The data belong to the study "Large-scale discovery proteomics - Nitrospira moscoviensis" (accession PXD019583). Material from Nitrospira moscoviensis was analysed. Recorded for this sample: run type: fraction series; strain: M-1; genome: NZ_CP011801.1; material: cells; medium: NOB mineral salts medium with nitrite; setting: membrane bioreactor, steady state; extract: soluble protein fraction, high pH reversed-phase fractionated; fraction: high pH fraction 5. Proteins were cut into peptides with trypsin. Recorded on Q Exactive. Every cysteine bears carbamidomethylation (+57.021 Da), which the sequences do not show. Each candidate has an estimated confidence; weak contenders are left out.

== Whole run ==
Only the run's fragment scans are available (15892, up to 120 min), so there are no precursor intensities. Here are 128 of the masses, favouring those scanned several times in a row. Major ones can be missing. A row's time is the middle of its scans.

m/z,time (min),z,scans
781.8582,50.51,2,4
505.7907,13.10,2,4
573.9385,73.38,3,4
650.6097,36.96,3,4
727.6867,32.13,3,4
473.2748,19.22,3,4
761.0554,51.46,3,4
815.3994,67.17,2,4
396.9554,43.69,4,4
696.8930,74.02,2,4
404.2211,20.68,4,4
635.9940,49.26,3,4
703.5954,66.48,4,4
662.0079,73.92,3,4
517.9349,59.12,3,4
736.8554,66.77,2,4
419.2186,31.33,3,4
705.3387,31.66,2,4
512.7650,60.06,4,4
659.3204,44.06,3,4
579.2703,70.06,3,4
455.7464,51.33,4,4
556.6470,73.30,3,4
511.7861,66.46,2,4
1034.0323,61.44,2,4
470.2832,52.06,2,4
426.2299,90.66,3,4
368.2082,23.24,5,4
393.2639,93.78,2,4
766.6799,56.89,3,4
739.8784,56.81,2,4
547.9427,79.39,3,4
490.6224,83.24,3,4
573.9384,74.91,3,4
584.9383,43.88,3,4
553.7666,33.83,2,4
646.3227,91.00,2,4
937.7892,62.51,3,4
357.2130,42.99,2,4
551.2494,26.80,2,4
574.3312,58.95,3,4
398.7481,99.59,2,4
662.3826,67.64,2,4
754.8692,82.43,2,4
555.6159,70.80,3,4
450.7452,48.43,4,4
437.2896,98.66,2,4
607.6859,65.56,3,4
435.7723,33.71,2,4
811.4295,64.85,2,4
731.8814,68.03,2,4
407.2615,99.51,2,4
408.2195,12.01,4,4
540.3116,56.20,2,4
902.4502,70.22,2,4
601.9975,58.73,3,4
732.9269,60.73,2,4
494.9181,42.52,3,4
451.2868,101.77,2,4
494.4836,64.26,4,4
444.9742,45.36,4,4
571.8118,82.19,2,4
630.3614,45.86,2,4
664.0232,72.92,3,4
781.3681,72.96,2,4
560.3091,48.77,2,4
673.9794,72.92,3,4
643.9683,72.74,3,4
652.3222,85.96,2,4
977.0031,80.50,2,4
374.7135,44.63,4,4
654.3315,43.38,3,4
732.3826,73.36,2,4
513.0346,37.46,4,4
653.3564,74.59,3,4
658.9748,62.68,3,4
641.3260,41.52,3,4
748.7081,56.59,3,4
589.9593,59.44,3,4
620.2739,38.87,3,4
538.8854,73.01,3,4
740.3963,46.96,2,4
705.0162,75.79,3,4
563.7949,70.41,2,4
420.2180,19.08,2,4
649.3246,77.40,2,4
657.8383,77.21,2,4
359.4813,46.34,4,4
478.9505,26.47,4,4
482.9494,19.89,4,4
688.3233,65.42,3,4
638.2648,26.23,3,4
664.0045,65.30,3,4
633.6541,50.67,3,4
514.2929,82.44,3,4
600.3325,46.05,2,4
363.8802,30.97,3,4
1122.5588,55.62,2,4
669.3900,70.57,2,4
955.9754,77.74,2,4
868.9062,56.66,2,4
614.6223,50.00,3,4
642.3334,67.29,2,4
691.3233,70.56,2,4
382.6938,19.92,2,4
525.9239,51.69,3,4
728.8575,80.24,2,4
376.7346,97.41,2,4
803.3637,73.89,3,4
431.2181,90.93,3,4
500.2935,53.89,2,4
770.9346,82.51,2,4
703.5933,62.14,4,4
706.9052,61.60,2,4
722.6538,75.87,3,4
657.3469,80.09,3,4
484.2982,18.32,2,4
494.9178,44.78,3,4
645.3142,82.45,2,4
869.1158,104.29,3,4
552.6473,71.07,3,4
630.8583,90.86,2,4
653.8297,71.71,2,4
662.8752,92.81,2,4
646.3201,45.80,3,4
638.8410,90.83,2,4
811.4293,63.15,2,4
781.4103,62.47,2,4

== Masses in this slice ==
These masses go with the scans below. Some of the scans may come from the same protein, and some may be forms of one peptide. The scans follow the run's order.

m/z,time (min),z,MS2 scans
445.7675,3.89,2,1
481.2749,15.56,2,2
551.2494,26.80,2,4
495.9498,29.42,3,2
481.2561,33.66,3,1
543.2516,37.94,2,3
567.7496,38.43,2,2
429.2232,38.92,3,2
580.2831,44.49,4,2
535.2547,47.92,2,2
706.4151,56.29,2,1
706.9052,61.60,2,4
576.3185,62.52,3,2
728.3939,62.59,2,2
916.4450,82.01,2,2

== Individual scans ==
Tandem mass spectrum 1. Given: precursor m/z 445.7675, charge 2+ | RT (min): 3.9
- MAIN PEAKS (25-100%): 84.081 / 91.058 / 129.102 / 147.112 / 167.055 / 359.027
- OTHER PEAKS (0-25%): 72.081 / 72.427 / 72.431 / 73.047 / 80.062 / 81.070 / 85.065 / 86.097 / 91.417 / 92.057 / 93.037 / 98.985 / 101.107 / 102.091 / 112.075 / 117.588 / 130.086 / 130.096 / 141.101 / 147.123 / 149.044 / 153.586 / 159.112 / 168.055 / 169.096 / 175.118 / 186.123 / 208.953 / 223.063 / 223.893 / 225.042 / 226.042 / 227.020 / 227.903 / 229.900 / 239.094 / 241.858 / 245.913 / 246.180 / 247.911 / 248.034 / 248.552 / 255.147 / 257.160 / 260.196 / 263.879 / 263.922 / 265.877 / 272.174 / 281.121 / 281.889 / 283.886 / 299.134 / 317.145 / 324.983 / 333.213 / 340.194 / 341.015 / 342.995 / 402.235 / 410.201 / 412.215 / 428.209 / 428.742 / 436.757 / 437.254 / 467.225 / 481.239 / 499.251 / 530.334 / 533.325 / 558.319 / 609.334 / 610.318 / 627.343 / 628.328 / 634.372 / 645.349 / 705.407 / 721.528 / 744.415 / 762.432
ID: KGATSISVK
Probability: 99%
From: Plastocyanin-like domain-containing protein (NITMOv2_3660, A0A0K2GHG0)
Peak assignments:
immonium V 72.081
immonium K-NH3 84.081
immonium L/I 86.097
a(1) 101.107
y(1)-H2O 129.102
y(1)-NH3 130.086
y(1) 147.112
b(2)-NH3 169.096
b(2) 186.123
y(2) 246.180
b(3) 257.160
internal-GATS 317.145
y(3) 333.213
b(4)-H2O 340.194
b(5)-NH3 428.209
precursor-H2O(2+) 436.757
precursor-NH3(2+) 437.254
y(5) 533.325
b(6) 558.319
b(7)-H2O 627.343
b(7)-NH3 628.328
y(6) 634.372
b(7) 645.349
y(7) 705.407
b(8) 744.415
y(8) 762.432

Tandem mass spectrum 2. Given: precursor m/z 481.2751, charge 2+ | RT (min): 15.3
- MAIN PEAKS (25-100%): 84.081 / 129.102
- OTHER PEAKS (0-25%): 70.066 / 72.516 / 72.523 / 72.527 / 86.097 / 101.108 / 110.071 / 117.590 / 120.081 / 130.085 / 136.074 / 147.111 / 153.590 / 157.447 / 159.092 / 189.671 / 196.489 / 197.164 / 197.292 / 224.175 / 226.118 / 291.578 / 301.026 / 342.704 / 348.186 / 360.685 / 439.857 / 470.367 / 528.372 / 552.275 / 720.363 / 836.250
ID: KLPAGFSNK
Probability: 99%
From: Plastocyanin-like domain-containing protein (NITMOv2_3660, A0A0K2GHG0)
Peak assignments:
immonium P 70.066
immonium K-NH3 84.081
immonium L/I 86.097
a(1) 101.108
immonium F 120.081
y(1)-H2O 129.102
y(1)-NH3 130.085
y(1) 147.111
b(2)-H2O 224.175
internal-PAG 226.118
y(3) 348.186
y(7)(2+) 360.685
y(5) 552.275
y(7) 720.363

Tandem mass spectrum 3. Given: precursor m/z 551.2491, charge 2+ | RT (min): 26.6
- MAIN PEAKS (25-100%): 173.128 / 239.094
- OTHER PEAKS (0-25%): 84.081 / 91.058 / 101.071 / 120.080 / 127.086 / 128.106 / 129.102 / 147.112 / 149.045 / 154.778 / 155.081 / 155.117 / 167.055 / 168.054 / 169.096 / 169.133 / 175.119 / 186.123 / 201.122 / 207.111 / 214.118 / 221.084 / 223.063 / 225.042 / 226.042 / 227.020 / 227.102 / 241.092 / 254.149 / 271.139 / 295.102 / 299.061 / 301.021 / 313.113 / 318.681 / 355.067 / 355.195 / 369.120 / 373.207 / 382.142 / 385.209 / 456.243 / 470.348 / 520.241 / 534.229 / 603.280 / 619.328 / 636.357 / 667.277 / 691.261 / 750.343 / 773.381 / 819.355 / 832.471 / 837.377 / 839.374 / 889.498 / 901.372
ID: TVSFM(ox)M(ox)PEK
Probability: 99%
From: Plastocyanin-like domain-containing protein (NITMOv2_3660, A0A0K2GHG0)
Peak assignments:
immonium K-NH3 84.081
immonium F 120.080
y(1)-H2O 129.102
y(1) 147.112
a(2) 173.128
b(2) 201.122
y(3)-H2O 355.195
y(3) 373.207
internal-SFM(ox) 382.142
y(4)-CH4SO 456.243
y(4) 520.241
y(5)-CH4SO 603.280
y(5) 667.277
y(6)-CH4SO 750.343
y(7)-CH4SO 837.377
y(7) 901.372

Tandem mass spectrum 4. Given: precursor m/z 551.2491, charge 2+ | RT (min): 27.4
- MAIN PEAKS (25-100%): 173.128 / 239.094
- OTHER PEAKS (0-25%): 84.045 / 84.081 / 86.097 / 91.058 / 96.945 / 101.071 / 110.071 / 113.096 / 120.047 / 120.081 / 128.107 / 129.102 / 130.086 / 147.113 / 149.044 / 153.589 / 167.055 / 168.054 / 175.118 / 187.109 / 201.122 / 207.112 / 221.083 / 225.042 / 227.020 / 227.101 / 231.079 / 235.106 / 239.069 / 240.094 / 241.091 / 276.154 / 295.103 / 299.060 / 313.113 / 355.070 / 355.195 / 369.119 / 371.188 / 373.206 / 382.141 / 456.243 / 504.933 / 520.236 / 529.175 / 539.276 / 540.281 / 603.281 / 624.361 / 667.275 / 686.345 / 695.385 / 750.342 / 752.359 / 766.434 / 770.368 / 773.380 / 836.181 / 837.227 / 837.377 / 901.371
Same precursor as scan 3. Recurring here: that scan's b(2), y(1), y(3), y(4), y(5) and y(7).
ID: TVSFM(ox)M(ox)PEK
Probability: 99%
From: Plastocyanin-like domain-containing protein (NITMOv2_3660, A0A0K2GHG0)
Peak assignments:
immonium E-H2O 84.045
immonium K-NH3 84.081
immonium F 120.081
y(1)-H2O 129.102
y(1)-NH3 130.086
y(1) 147.113
a(2) 173.128
b(2) 201.122
internal-SF-CO 207.112
internal-PE 227.101
internal-SF 235.106
y(2) 276.154
y(3)-H2O 355.195
y(3) 373.206
internal-SFM(ox) 382.141
y(4)-CH4SO 456.243
y(4) 520.236
internal-SFM(ox)M(ox) 529.175
y(5)-CH4SO 603.281
y(5) 667.275
y(6)-CH4SO 750.342
y(7)-CH4SO 837.377
y(7) 901.371

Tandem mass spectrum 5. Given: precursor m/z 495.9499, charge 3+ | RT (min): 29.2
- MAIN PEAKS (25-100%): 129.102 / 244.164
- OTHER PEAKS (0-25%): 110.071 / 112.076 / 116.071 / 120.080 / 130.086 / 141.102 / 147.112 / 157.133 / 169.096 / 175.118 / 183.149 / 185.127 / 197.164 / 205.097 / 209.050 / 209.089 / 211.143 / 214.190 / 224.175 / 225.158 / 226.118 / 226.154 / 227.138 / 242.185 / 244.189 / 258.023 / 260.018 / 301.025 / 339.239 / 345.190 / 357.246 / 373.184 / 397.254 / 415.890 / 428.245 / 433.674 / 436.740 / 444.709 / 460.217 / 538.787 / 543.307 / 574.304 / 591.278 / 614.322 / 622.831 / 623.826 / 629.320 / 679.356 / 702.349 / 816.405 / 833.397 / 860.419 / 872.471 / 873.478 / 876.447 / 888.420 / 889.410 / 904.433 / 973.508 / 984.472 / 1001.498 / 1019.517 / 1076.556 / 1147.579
Relative to scan 2, this peptide measures about 524.29 Da heavier. Shared peaks include that scan's y(1). Moved by the same mass, divided by the ion's charge: that scan's y(3) to 872.471 (y(8) here), y(5) to 1076.556 (y(10) here), y(7)(2+) to 622.831 (y(12)(2+) here).
ID: KLPAGFSNKGEIPK
Probability: 99%
From: Plastocyanin-like domain-containing protein (NITMOv2_3660, A0A0K2GHG0)
Peak assignments:
immonium F 120.080
y(1)-H2O 129.102
y(1)-NH3 130.086
y(1) 147.112
a(2) 214.190
b(2)-H2O 224.175
b(2)-NH3 225.158
internal-PAG 226.118
y(2)-H2O 226.154
y(2)-NH3 227.138
b(2) 242.185
y(2) 244.164
b(3) 339.239
y(3) 357.246
internal-PAGF 373.184
internal-KGEI 428.245
y(8)(2+) 436.740
internal-PAGFS 460.217
y(10)(2+) 538.787
y(5) 543.307
y(11)(2+) 574.304
y(12)-NH3(2+) 614.322
y(12)(2+) 622.831
y(8) 872.471
y(10) 1076.556

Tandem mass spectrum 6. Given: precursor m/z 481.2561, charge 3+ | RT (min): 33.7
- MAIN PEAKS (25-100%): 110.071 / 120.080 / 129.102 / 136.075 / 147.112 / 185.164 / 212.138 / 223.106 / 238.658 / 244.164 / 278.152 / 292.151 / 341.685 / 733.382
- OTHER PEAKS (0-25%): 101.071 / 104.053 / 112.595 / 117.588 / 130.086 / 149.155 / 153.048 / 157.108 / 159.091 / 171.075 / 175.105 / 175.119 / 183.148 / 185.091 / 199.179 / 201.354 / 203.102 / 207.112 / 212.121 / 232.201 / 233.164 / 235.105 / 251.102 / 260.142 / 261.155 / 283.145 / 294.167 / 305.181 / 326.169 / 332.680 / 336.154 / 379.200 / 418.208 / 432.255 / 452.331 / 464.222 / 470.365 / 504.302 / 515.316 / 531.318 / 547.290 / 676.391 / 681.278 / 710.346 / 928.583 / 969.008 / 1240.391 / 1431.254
ID: RHPIM(ox)FEPLTGK
Probability: 99%
From: Plastocyanin-like domain-containing protein (NITMOv2_3660, A0A0K2GHG0)
Peak assignments:
immonium M 104.053
immonium H 110.071
immonium F 120.080
y(1)-H2O 129.102
y(1)-NH3 130.086
y(1) 147.112
b(2) 294.167
y(3) 305.181
b(5)(2+) 326.169
b(7)(2+) 464.222
b(4) 504.302
y(5) 515.316

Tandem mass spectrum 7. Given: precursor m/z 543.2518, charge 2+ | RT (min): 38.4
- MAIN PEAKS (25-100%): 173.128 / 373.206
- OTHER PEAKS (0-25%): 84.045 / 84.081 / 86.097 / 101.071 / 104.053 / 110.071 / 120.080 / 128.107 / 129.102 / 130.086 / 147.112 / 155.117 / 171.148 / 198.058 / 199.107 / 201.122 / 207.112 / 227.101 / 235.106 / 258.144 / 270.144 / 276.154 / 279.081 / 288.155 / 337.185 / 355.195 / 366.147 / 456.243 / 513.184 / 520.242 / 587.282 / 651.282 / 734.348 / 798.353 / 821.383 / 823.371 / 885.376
Relative to scan 3, this peptide measures about 15.99 Da lighter. The peaks in common include that scan's b(2), y(1), y(3) and y(4). Moved by the same mass: that scan's y(5) to 651.282, y(7) to 885.376.
ID: TVSFMM(ox)PEK
Probability: 95%
From: Plastocyanin-like domain-containing protein (NITMOv2_3660, A0A0K2GHG0)
Peak assignments:
immonium E-H2O 84.045
immonium K-NH3 84.081
immonium M 104.053
immonium F 120.080
y(1)-H2O 129.102
y(1)-NH3 130.086
y(1) 147.112
a(2) 173.128
internal-PE-CO 199.107
b(2) 201.122
internal-SF-CO 207.112
internal-PE 227.101
internal-SF 235.106
y(2)-H2O 258.144
b(3)-H2O 270.144
y(2) 276.154
internal-MM(ox) 279.081
b(3) 288.155
y(3)-H2O 355.195
internal-SFM 366.147
y(3) 373.206
y(4)-CH4SO 456.243
internal-SFMM(ox) 513.184
y(4) 520.242
y(5)-CH4SO 587.282
y(5) 651.282
y(6)-CH4SO 734.348
y(6) 798.353
y(7)-CH4SO 821.383
y(7) 885.376

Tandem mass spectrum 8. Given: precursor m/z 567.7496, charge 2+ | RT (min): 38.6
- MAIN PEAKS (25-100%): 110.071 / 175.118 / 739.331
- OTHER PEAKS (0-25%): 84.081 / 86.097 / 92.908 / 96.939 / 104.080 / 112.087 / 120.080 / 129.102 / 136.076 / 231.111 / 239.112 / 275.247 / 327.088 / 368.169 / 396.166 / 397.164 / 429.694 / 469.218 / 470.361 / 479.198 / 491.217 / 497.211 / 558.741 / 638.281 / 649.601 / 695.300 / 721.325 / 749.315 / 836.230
ID: (pyro)-QFHTFSNDR
Probability: 99%
From: Plastocyanin-like domain-containing protein (NITMOv2_3660, A0A0K2GHG0)
Peak assignments:
immonium H 110.071
immonium R-NH3 112.087
immonium F 120.080
y(1) 175.118
a(2) 231.111
internal-HT 239.112
a(3) 368.169
b(3) 396.166
y(7)-H2O(2+) 429.694
a(4) 469.218
b(4)-H2O 479.198
y(4) 491.217
b(4) 497.211
precursor-H2O(2+) 558.741
y(5) 638.281
y(6)-H2O 721.325
y(6) 739.331

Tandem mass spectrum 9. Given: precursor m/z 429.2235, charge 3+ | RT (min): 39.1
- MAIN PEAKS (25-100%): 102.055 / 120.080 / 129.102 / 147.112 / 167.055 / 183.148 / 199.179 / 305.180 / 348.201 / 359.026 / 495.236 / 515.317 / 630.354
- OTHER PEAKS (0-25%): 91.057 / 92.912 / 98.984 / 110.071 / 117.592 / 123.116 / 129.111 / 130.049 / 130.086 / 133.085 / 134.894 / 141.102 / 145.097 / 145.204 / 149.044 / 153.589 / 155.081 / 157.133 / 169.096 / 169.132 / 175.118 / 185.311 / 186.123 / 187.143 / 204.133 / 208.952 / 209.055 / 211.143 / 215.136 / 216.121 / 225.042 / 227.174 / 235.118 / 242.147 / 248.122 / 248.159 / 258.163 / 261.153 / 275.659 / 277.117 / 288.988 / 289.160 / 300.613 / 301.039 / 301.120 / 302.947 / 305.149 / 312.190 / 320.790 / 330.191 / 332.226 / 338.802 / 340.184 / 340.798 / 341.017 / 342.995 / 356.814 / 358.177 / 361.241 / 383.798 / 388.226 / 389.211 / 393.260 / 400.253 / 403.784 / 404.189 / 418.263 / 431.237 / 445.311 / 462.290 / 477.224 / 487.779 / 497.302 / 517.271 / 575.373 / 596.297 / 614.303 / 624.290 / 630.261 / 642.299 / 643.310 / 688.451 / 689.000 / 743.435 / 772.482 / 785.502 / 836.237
Against scan 6, this peptide measures about 156.10 Da lighter. The peaks in common include that scan's y(1), y(3) and y(5). Shifted by that mass, divided by the ion's charge: scan 6's b(4) to 348.201 (b(3) here), b(5)(2+) to 248.122 (b(4)(2+) here).
ID: HPIM(ox)FEPLTGK
Probability: 99%
From: Plastocyanin-like domain-containing protein (NITMOv2_3660, A0A0K2GHG0)
Peak assignments:
immonium E 102.055
immonium H 110.071
immonium F 120.080
y(1)-H2O 129.102
y(1)-NH3 130.086
y(1) 147.112
y(2)-H2O 186.123
y(2) 204.133
b(2) 235.118
b(4)(2+) 248.122
y(5)(2+) 258.163
y(3) 305.180
internal-PLT 312.190
b(3)-H2O 330.191
internal-EPL 340.184
b(3) 348.201
internal-PIM(ox) 358.177
y(4)-H2O 400.253
y(4) 418.263
b(4)-CH4SO 431.237
b(4)-H2O 477.224
b(4) 495.236
y(5)-H2O 497.302
y(5) 515.317
y(9)-H2O(2+) 517.271
b(5)-H2O 624.290
b(5) 642.299

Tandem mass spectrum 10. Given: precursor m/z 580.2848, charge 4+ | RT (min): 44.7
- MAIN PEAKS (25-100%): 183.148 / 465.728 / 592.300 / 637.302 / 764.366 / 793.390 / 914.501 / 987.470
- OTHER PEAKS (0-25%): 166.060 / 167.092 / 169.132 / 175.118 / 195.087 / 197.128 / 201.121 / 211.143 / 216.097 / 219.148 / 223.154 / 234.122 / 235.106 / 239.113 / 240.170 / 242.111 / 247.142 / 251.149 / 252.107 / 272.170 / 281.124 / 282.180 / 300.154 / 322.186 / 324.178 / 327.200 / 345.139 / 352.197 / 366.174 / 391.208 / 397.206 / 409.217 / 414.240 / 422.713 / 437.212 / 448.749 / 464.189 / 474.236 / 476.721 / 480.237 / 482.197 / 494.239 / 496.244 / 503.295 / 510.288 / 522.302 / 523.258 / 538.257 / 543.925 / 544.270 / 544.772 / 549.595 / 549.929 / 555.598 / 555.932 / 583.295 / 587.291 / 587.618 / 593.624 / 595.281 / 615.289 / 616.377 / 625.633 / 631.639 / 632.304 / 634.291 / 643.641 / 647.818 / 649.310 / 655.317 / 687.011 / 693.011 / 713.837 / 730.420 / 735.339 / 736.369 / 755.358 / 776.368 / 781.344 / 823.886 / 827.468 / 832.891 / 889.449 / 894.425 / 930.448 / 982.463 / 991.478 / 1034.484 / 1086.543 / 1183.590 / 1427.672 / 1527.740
ID: SGPIADIHTNEPVGHGVNNSFR
Probability: 99%
From: Plastocyanin-like domain-containing protein (NITMOv2_3660, A0A0K2GHG0)
Peak assignments:
internal-GH-CO 167.092
internal-PV-CO 169.132
y(1) 175.118
internal-PI-CO 183.148
internal-GH 195.087
internal-PV 197.128
internal-PI 211.143
internal-TN 216.097
internal-IH-CO 223.154
internal-SF 235.106
internal-HT 239.113
b(3) 242.111
internal-IH 251.149
internal-GHG 252.107
internal-PIA 282.180
internal-IAD 300.154
y(2) 322.186
internal-TNE 345.139
internal-IHT 352.197
internal-DIH 366.174
y(3)-H2O 391.208
internal-PIAD 397.206
y(3) 409.217
internal-ADIH 437.212
y(8)(2+) 465.728
internal-HTNE 482.197
y(9)(2+) 494.239
internal-PIADI 510.288
y(4) 523.258
y(20)(4+) 544.270
y(15)(3+) 555.598
y(15)(3+) M+1 555.932
y(11)-H2O(2+) 583.295
y(11)(2+) 592.300
y(17)(3+) 631.639
y(5) 637.302
y(12)-H2O(2+) 647.818
y(18)(3+) 655.317
y(19)(3+) 693.011
y(13)(2+) 713.837
y(6) 736.369
y(14)-H2O(2+) 755.358
y(14)(2+) 764.366
y(7)-NH3 776.368
y(7) 793.390
y(15)-H2O(2+) 823.886
y(15)(2+) 832.891
y(8) 930.448
y(18)(2+) 982.463
y(9) 987.470
y(10) 1086.543
y(11) 1183.590

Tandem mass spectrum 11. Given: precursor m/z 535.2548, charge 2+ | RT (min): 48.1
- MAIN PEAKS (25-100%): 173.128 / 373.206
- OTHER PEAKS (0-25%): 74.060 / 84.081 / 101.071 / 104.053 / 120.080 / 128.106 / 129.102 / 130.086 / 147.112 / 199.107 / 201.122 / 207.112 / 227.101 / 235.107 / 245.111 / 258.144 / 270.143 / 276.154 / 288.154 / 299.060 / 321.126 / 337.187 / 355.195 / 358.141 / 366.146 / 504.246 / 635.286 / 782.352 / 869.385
Against scan 7, the neutral mass is about 15.99 Da lighter. Shared peaks include scan 7's b(2), b(3), y(1), y(2) and y(3). Moved by the same mass: scan 7's y(4) to 504.246, y(5) to 635.286, y(6) to 782.352, y(7) to 869.385.
ID: TVSFMMPEK
Probability: 99%
From: Plastocyanin-like domain-containing protein (NITMOv2_3660, A0A0K2GHG0)
Peak assignments:
a(1) 74.060
immonium K-NH3 84.081
immonium M 104.053
immonium F 120.080
y(1)-H2O 129.102
y(1)-NH3 130.086
y(1) 147.112
a(2) 173.128
internal-PE-CO 199.107
b(2) 201.122
internal-SF-CO 207.112
internal-PE 227.101
internal-SF 235.107
y(2)-H2O 258.144
b(3)-H2O 270.143
y(2) 276.154
b(3) 288.154
y(3)-H2O 355.195
internal-MPE 358.141
internal-SFM 366.146
y(3) 373.206
y(4) 504.246
y(5) 635.286
y(6) 782.352
y(7) 869.385

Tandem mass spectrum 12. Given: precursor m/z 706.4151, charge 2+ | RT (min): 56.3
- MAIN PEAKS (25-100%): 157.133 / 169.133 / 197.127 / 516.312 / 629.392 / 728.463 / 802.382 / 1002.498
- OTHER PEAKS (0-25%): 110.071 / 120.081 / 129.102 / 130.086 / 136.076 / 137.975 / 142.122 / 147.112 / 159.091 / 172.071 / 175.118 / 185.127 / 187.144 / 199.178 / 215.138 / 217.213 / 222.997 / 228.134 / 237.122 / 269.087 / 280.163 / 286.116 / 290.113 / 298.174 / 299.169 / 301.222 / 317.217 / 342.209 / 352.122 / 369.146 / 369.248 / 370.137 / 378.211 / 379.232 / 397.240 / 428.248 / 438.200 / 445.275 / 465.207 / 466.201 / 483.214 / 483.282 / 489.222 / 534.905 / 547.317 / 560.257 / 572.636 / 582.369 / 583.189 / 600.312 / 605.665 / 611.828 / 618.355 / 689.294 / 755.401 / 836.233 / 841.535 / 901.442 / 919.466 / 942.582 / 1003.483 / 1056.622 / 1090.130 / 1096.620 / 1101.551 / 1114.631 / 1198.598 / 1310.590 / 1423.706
ID: AINGNTIVLAQGLK
Probability: 99%
From: Plastocyanin-like domain-containing protein (NITMOv2_3660, A0A0K2GHG0)
Peak assignments:
y(1)-H2O 129.102
y(1)-NH3 130.086
y(1) 147.112
a(2) 157.133
b(2) 185.127
b(3) 299.169
y(3) 317.217
y(4)-NH3 428.248
y(4) 445.275
y(5) 516.312
y(6) 629.392
y(7) 728.463
y(8) 841.535
y(9) 942.582
y(10) 1056.622
y(11)-NH3 1096.620
Likely also present: LTPVTVIEAGPCR [z=2] - y(1) 175.118, b(2) 215.138, y(4) 489.222, y(5) 560.257, y(6) 689.294, y(7) 802.382, y(9) 1002.498

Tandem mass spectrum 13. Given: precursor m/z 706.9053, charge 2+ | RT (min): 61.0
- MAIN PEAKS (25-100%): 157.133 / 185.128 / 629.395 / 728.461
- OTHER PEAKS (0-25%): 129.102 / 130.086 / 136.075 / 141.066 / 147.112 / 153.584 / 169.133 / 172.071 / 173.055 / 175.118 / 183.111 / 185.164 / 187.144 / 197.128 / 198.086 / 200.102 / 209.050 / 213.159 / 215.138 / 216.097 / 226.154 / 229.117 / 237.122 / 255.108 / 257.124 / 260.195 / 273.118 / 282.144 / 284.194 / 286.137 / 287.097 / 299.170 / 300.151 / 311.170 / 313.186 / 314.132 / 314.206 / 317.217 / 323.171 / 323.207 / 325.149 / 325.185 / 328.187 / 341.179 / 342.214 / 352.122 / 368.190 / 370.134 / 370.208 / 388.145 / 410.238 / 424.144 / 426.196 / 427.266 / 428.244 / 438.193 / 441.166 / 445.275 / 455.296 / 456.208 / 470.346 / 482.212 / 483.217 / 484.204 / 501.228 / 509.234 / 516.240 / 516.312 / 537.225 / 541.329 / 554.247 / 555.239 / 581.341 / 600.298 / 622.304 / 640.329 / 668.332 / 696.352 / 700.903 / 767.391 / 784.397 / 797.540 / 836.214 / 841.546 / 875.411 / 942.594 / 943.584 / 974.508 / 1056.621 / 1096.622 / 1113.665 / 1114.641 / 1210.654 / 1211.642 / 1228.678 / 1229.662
Compared with scan 12, this peptide measures about 0.98 Da heavier. Recurring here: scan 12's y(1), y(3), y(4), y(5), y(6), y(7), y(8) and y(9). Moved by the same mass: scan 12's b(3) to 300.151.
ID: AIN(deam)GNTIVLAQGLK
Probability: 85%
Lower-ranked matches: AINGN(deam)TIVLAQGLK - 5%
From: Plastocyanin-like domain-containing protein (NITMOv2_3660, A0A0K2GHG0)
Peak assignments (first sequence):
y(1)-H2O 129.102
y(1)-NH3 130.086
y(1) 147.112
a(2) 157.133
internal-GN 172.071
internal-N(deam)G 173.055
b(2) 185.128
internal-IV-CO 185.164
internal-TI-CO 187.144
internal-TI-H2O 197.128
internal-NT-H2O 198.086
internal-AQ 200.102
internal-IV 213.159
internal-TI 215.138
internal-NT 216.097
internal-IN(deam) 229.117
internal-GNT-H2O 255.108
internal-AQG 257.124
y(2) 260.195
internal-GNT 273.118
b(3)-H2O 282.144
internal-VLA 284.194
internal-IN(deam)G 286.137
internal-N(deam)GN 287.097
internal-QGL 299.170
b(3) 300.151
internal-LAQ 313.186
internal-TIV 314.206
y(3) 317.217
internal-LAQG 370.208
internal-N(deam)GNT 388.145
y(4)-H2O 427.266
y(4)-NH3 428.244
y(4) 445.275
y(5) 516.312
b(6)-NH3 555.239
y(6) 629.395
y(7) 728.461
b(8)-NH3 767.391
y(8) 841.546
y(9) 942.594
y(11)-NH3 1096.622
y(11) 1113.665
y(12) 1228.678

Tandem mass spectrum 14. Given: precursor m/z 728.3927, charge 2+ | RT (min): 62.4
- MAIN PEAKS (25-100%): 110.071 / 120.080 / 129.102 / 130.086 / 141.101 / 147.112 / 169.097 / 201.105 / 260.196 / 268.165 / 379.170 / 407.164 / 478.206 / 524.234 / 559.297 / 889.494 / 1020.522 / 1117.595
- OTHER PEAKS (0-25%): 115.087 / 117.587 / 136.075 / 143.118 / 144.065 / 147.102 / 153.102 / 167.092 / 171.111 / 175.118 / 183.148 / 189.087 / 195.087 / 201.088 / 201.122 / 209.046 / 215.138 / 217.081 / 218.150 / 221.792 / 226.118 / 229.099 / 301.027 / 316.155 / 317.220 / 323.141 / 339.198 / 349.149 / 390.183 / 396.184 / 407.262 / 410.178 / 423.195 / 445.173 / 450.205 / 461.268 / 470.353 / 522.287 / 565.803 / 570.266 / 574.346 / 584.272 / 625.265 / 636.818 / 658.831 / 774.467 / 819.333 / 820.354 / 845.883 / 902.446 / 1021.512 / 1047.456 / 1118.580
ID: GLPAPMN(deam)TVLTAAAK
Probability: 99%
From: Plastocyanin-like domain-containing protein (NITMOv2_3660, A0A0K2GHG0)
Peak assignments:
y(1)-H2O 129.102
y(1)-NH3 130.086
a(2) 143.118
y(1) 147.112
b(2)-H2O 153.102
b(2) 171.111
y(2)-NH3 201.122
y(2) 218.150
b(3) 268.165
b(4) 339.198
internal-PMN(deam)T 445.173
y(5) 461.268
y(11)(2+) 559.297
y(6) 574.346
y(8) 774.467
y(9) 889.494
y(10) 1020.522
y(11) 1117.595

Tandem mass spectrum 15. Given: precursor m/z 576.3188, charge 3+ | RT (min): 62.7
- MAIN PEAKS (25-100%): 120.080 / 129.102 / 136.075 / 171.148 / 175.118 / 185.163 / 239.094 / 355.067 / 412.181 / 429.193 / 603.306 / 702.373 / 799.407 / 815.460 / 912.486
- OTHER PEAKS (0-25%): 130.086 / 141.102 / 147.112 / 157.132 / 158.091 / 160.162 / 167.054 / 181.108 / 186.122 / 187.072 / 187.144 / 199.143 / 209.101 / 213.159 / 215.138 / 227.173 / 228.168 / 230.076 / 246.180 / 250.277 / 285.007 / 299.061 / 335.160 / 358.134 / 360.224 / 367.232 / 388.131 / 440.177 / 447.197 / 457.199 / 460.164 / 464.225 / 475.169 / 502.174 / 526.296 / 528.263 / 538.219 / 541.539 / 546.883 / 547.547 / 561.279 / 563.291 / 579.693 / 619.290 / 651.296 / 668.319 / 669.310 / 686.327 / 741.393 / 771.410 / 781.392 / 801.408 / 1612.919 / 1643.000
ID: QYHVGTLILVGADNVK
Probability: 99%
From: Plastocyanin-like domain-containing protein (NITMOv2_3660, A0A0K2GHG0)
Peak assignments:
y(1)-H2O 129.102
y(1)-NH3 130.086
immonium Y 136.075
y(1) 147.112
y(2)-H2O 228.168
y(2) 246.180
internal-GADN 358.134
y(3) 360.224
b(3) 429.193
b(4) 528.263
y(6) 603.306
b(6)-H2O 668.319
b(6)-NH3 669.310
b(6) 686.327
y(7) 702.373
b(14)(2+) 741.393
a(7) 771.410
b(7)-H2O 781.392
b(7) 799.407
y(8) 815.460
b(8) 912.486

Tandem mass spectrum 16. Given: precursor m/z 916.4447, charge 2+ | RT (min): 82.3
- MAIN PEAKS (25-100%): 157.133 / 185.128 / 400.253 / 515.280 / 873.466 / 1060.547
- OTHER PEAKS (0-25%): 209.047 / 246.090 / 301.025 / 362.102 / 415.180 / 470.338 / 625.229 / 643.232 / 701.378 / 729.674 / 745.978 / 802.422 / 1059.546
ID: AIDDMNLWATSVN(deam)GPVK
Probability: 99%
From: Plastocyanin-like domain-containing protein (NITMOv2_3660, A0A0K2GHG0)
Peak assignments:
a(2) 157.133
b(2) 185.128
internal-MN 246.090
internal-DDM 362.102
y(4) 400.253
b(4) 415.180
y(5) 515.280
b(6)-NH3 643.232
y(7) 701.378
y(8) 802.422
y(9) 873.466
y(10) 1059.546
y(10) M+1 1060.547

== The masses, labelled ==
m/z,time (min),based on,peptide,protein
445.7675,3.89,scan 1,KGATSISVK,Plastocyanin-like domain-containing protein (A0A0K2GHG0)
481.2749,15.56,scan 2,KLPAGFSNK,Plastocyanin-like domain-containing protein (A0A0K2GHG0)
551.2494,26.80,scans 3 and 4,TVSFM(ox)M(ox)PEK,Plastocyanin-like domain-containing protein (A0A0K2GHG0)
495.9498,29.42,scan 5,KLPAGFSNKGEIPK,Plastocyanin-like domain-containing protein (A0A0K2GHG0)
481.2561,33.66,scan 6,RHPIM(ox)FEPLTGK,Plastocyanin-like domain-containing protein (A0A0K2GHG0)
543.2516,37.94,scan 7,TVSFMM(ox)PEK,Plastocyanin-like domain-containing protein (A0A0K2GHG0)
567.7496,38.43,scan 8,(pyro)-QFHTFSNDR,Plastocyanin-like domain-containing protein (A0A0K2GHG0)
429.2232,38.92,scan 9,HPIM(ox)FEPLTGK,Plastocyanin-like domain-containing protein (A0A0K2GHG0)
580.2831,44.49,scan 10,SGPIADIHTNEPVGHGVNNSFR,Plastocyanin-like domain-containing protein (A0A0K2GHG0)
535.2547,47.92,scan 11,TVSFMMPEK,Plastocyanin-like domain-containing protein (A0A0K2GHG0)
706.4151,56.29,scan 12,AINGNTIVLAQGLK,Plastocyanin-like domain-containing protein (A0A0K2GHG0)
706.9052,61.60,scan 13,AIN(deam)GNTIVLAQGLK (site uncertain),Plastocyanin-like domain-containing protein (A0A0K2GHG0)
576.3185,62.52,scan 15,QYHVGTLILVGADNVK,Plastocyanin-like domain-containing protein (A0A0K2GHG0)
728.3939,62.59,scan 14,GLPAPMN(deam)TVLTAAAK,Plastocyanin-like domain-containing protein (A0A0K2GHG0)
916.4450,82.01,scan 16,AIDDMNLWATSVN(deam)GPVK,Plastocyanin-like domain-containing protein (A0A0K2GHG0)

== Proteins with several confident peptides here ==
- Scans 1, 2, 3, 4, 5, 6, 7, 8, 9, 10, 11, 12, 13, 14, 15 and 16: 12 peptides of Plastocyanin-like domain-containing protein (NITMOv2_3660, A0A0K2GHG0). These scans cover residues 279-287, 456-472, 661-672, 853-876, 880-895, 904-917, 984-1005, 1041-1049 and 1203-1216 of its 1614 residues.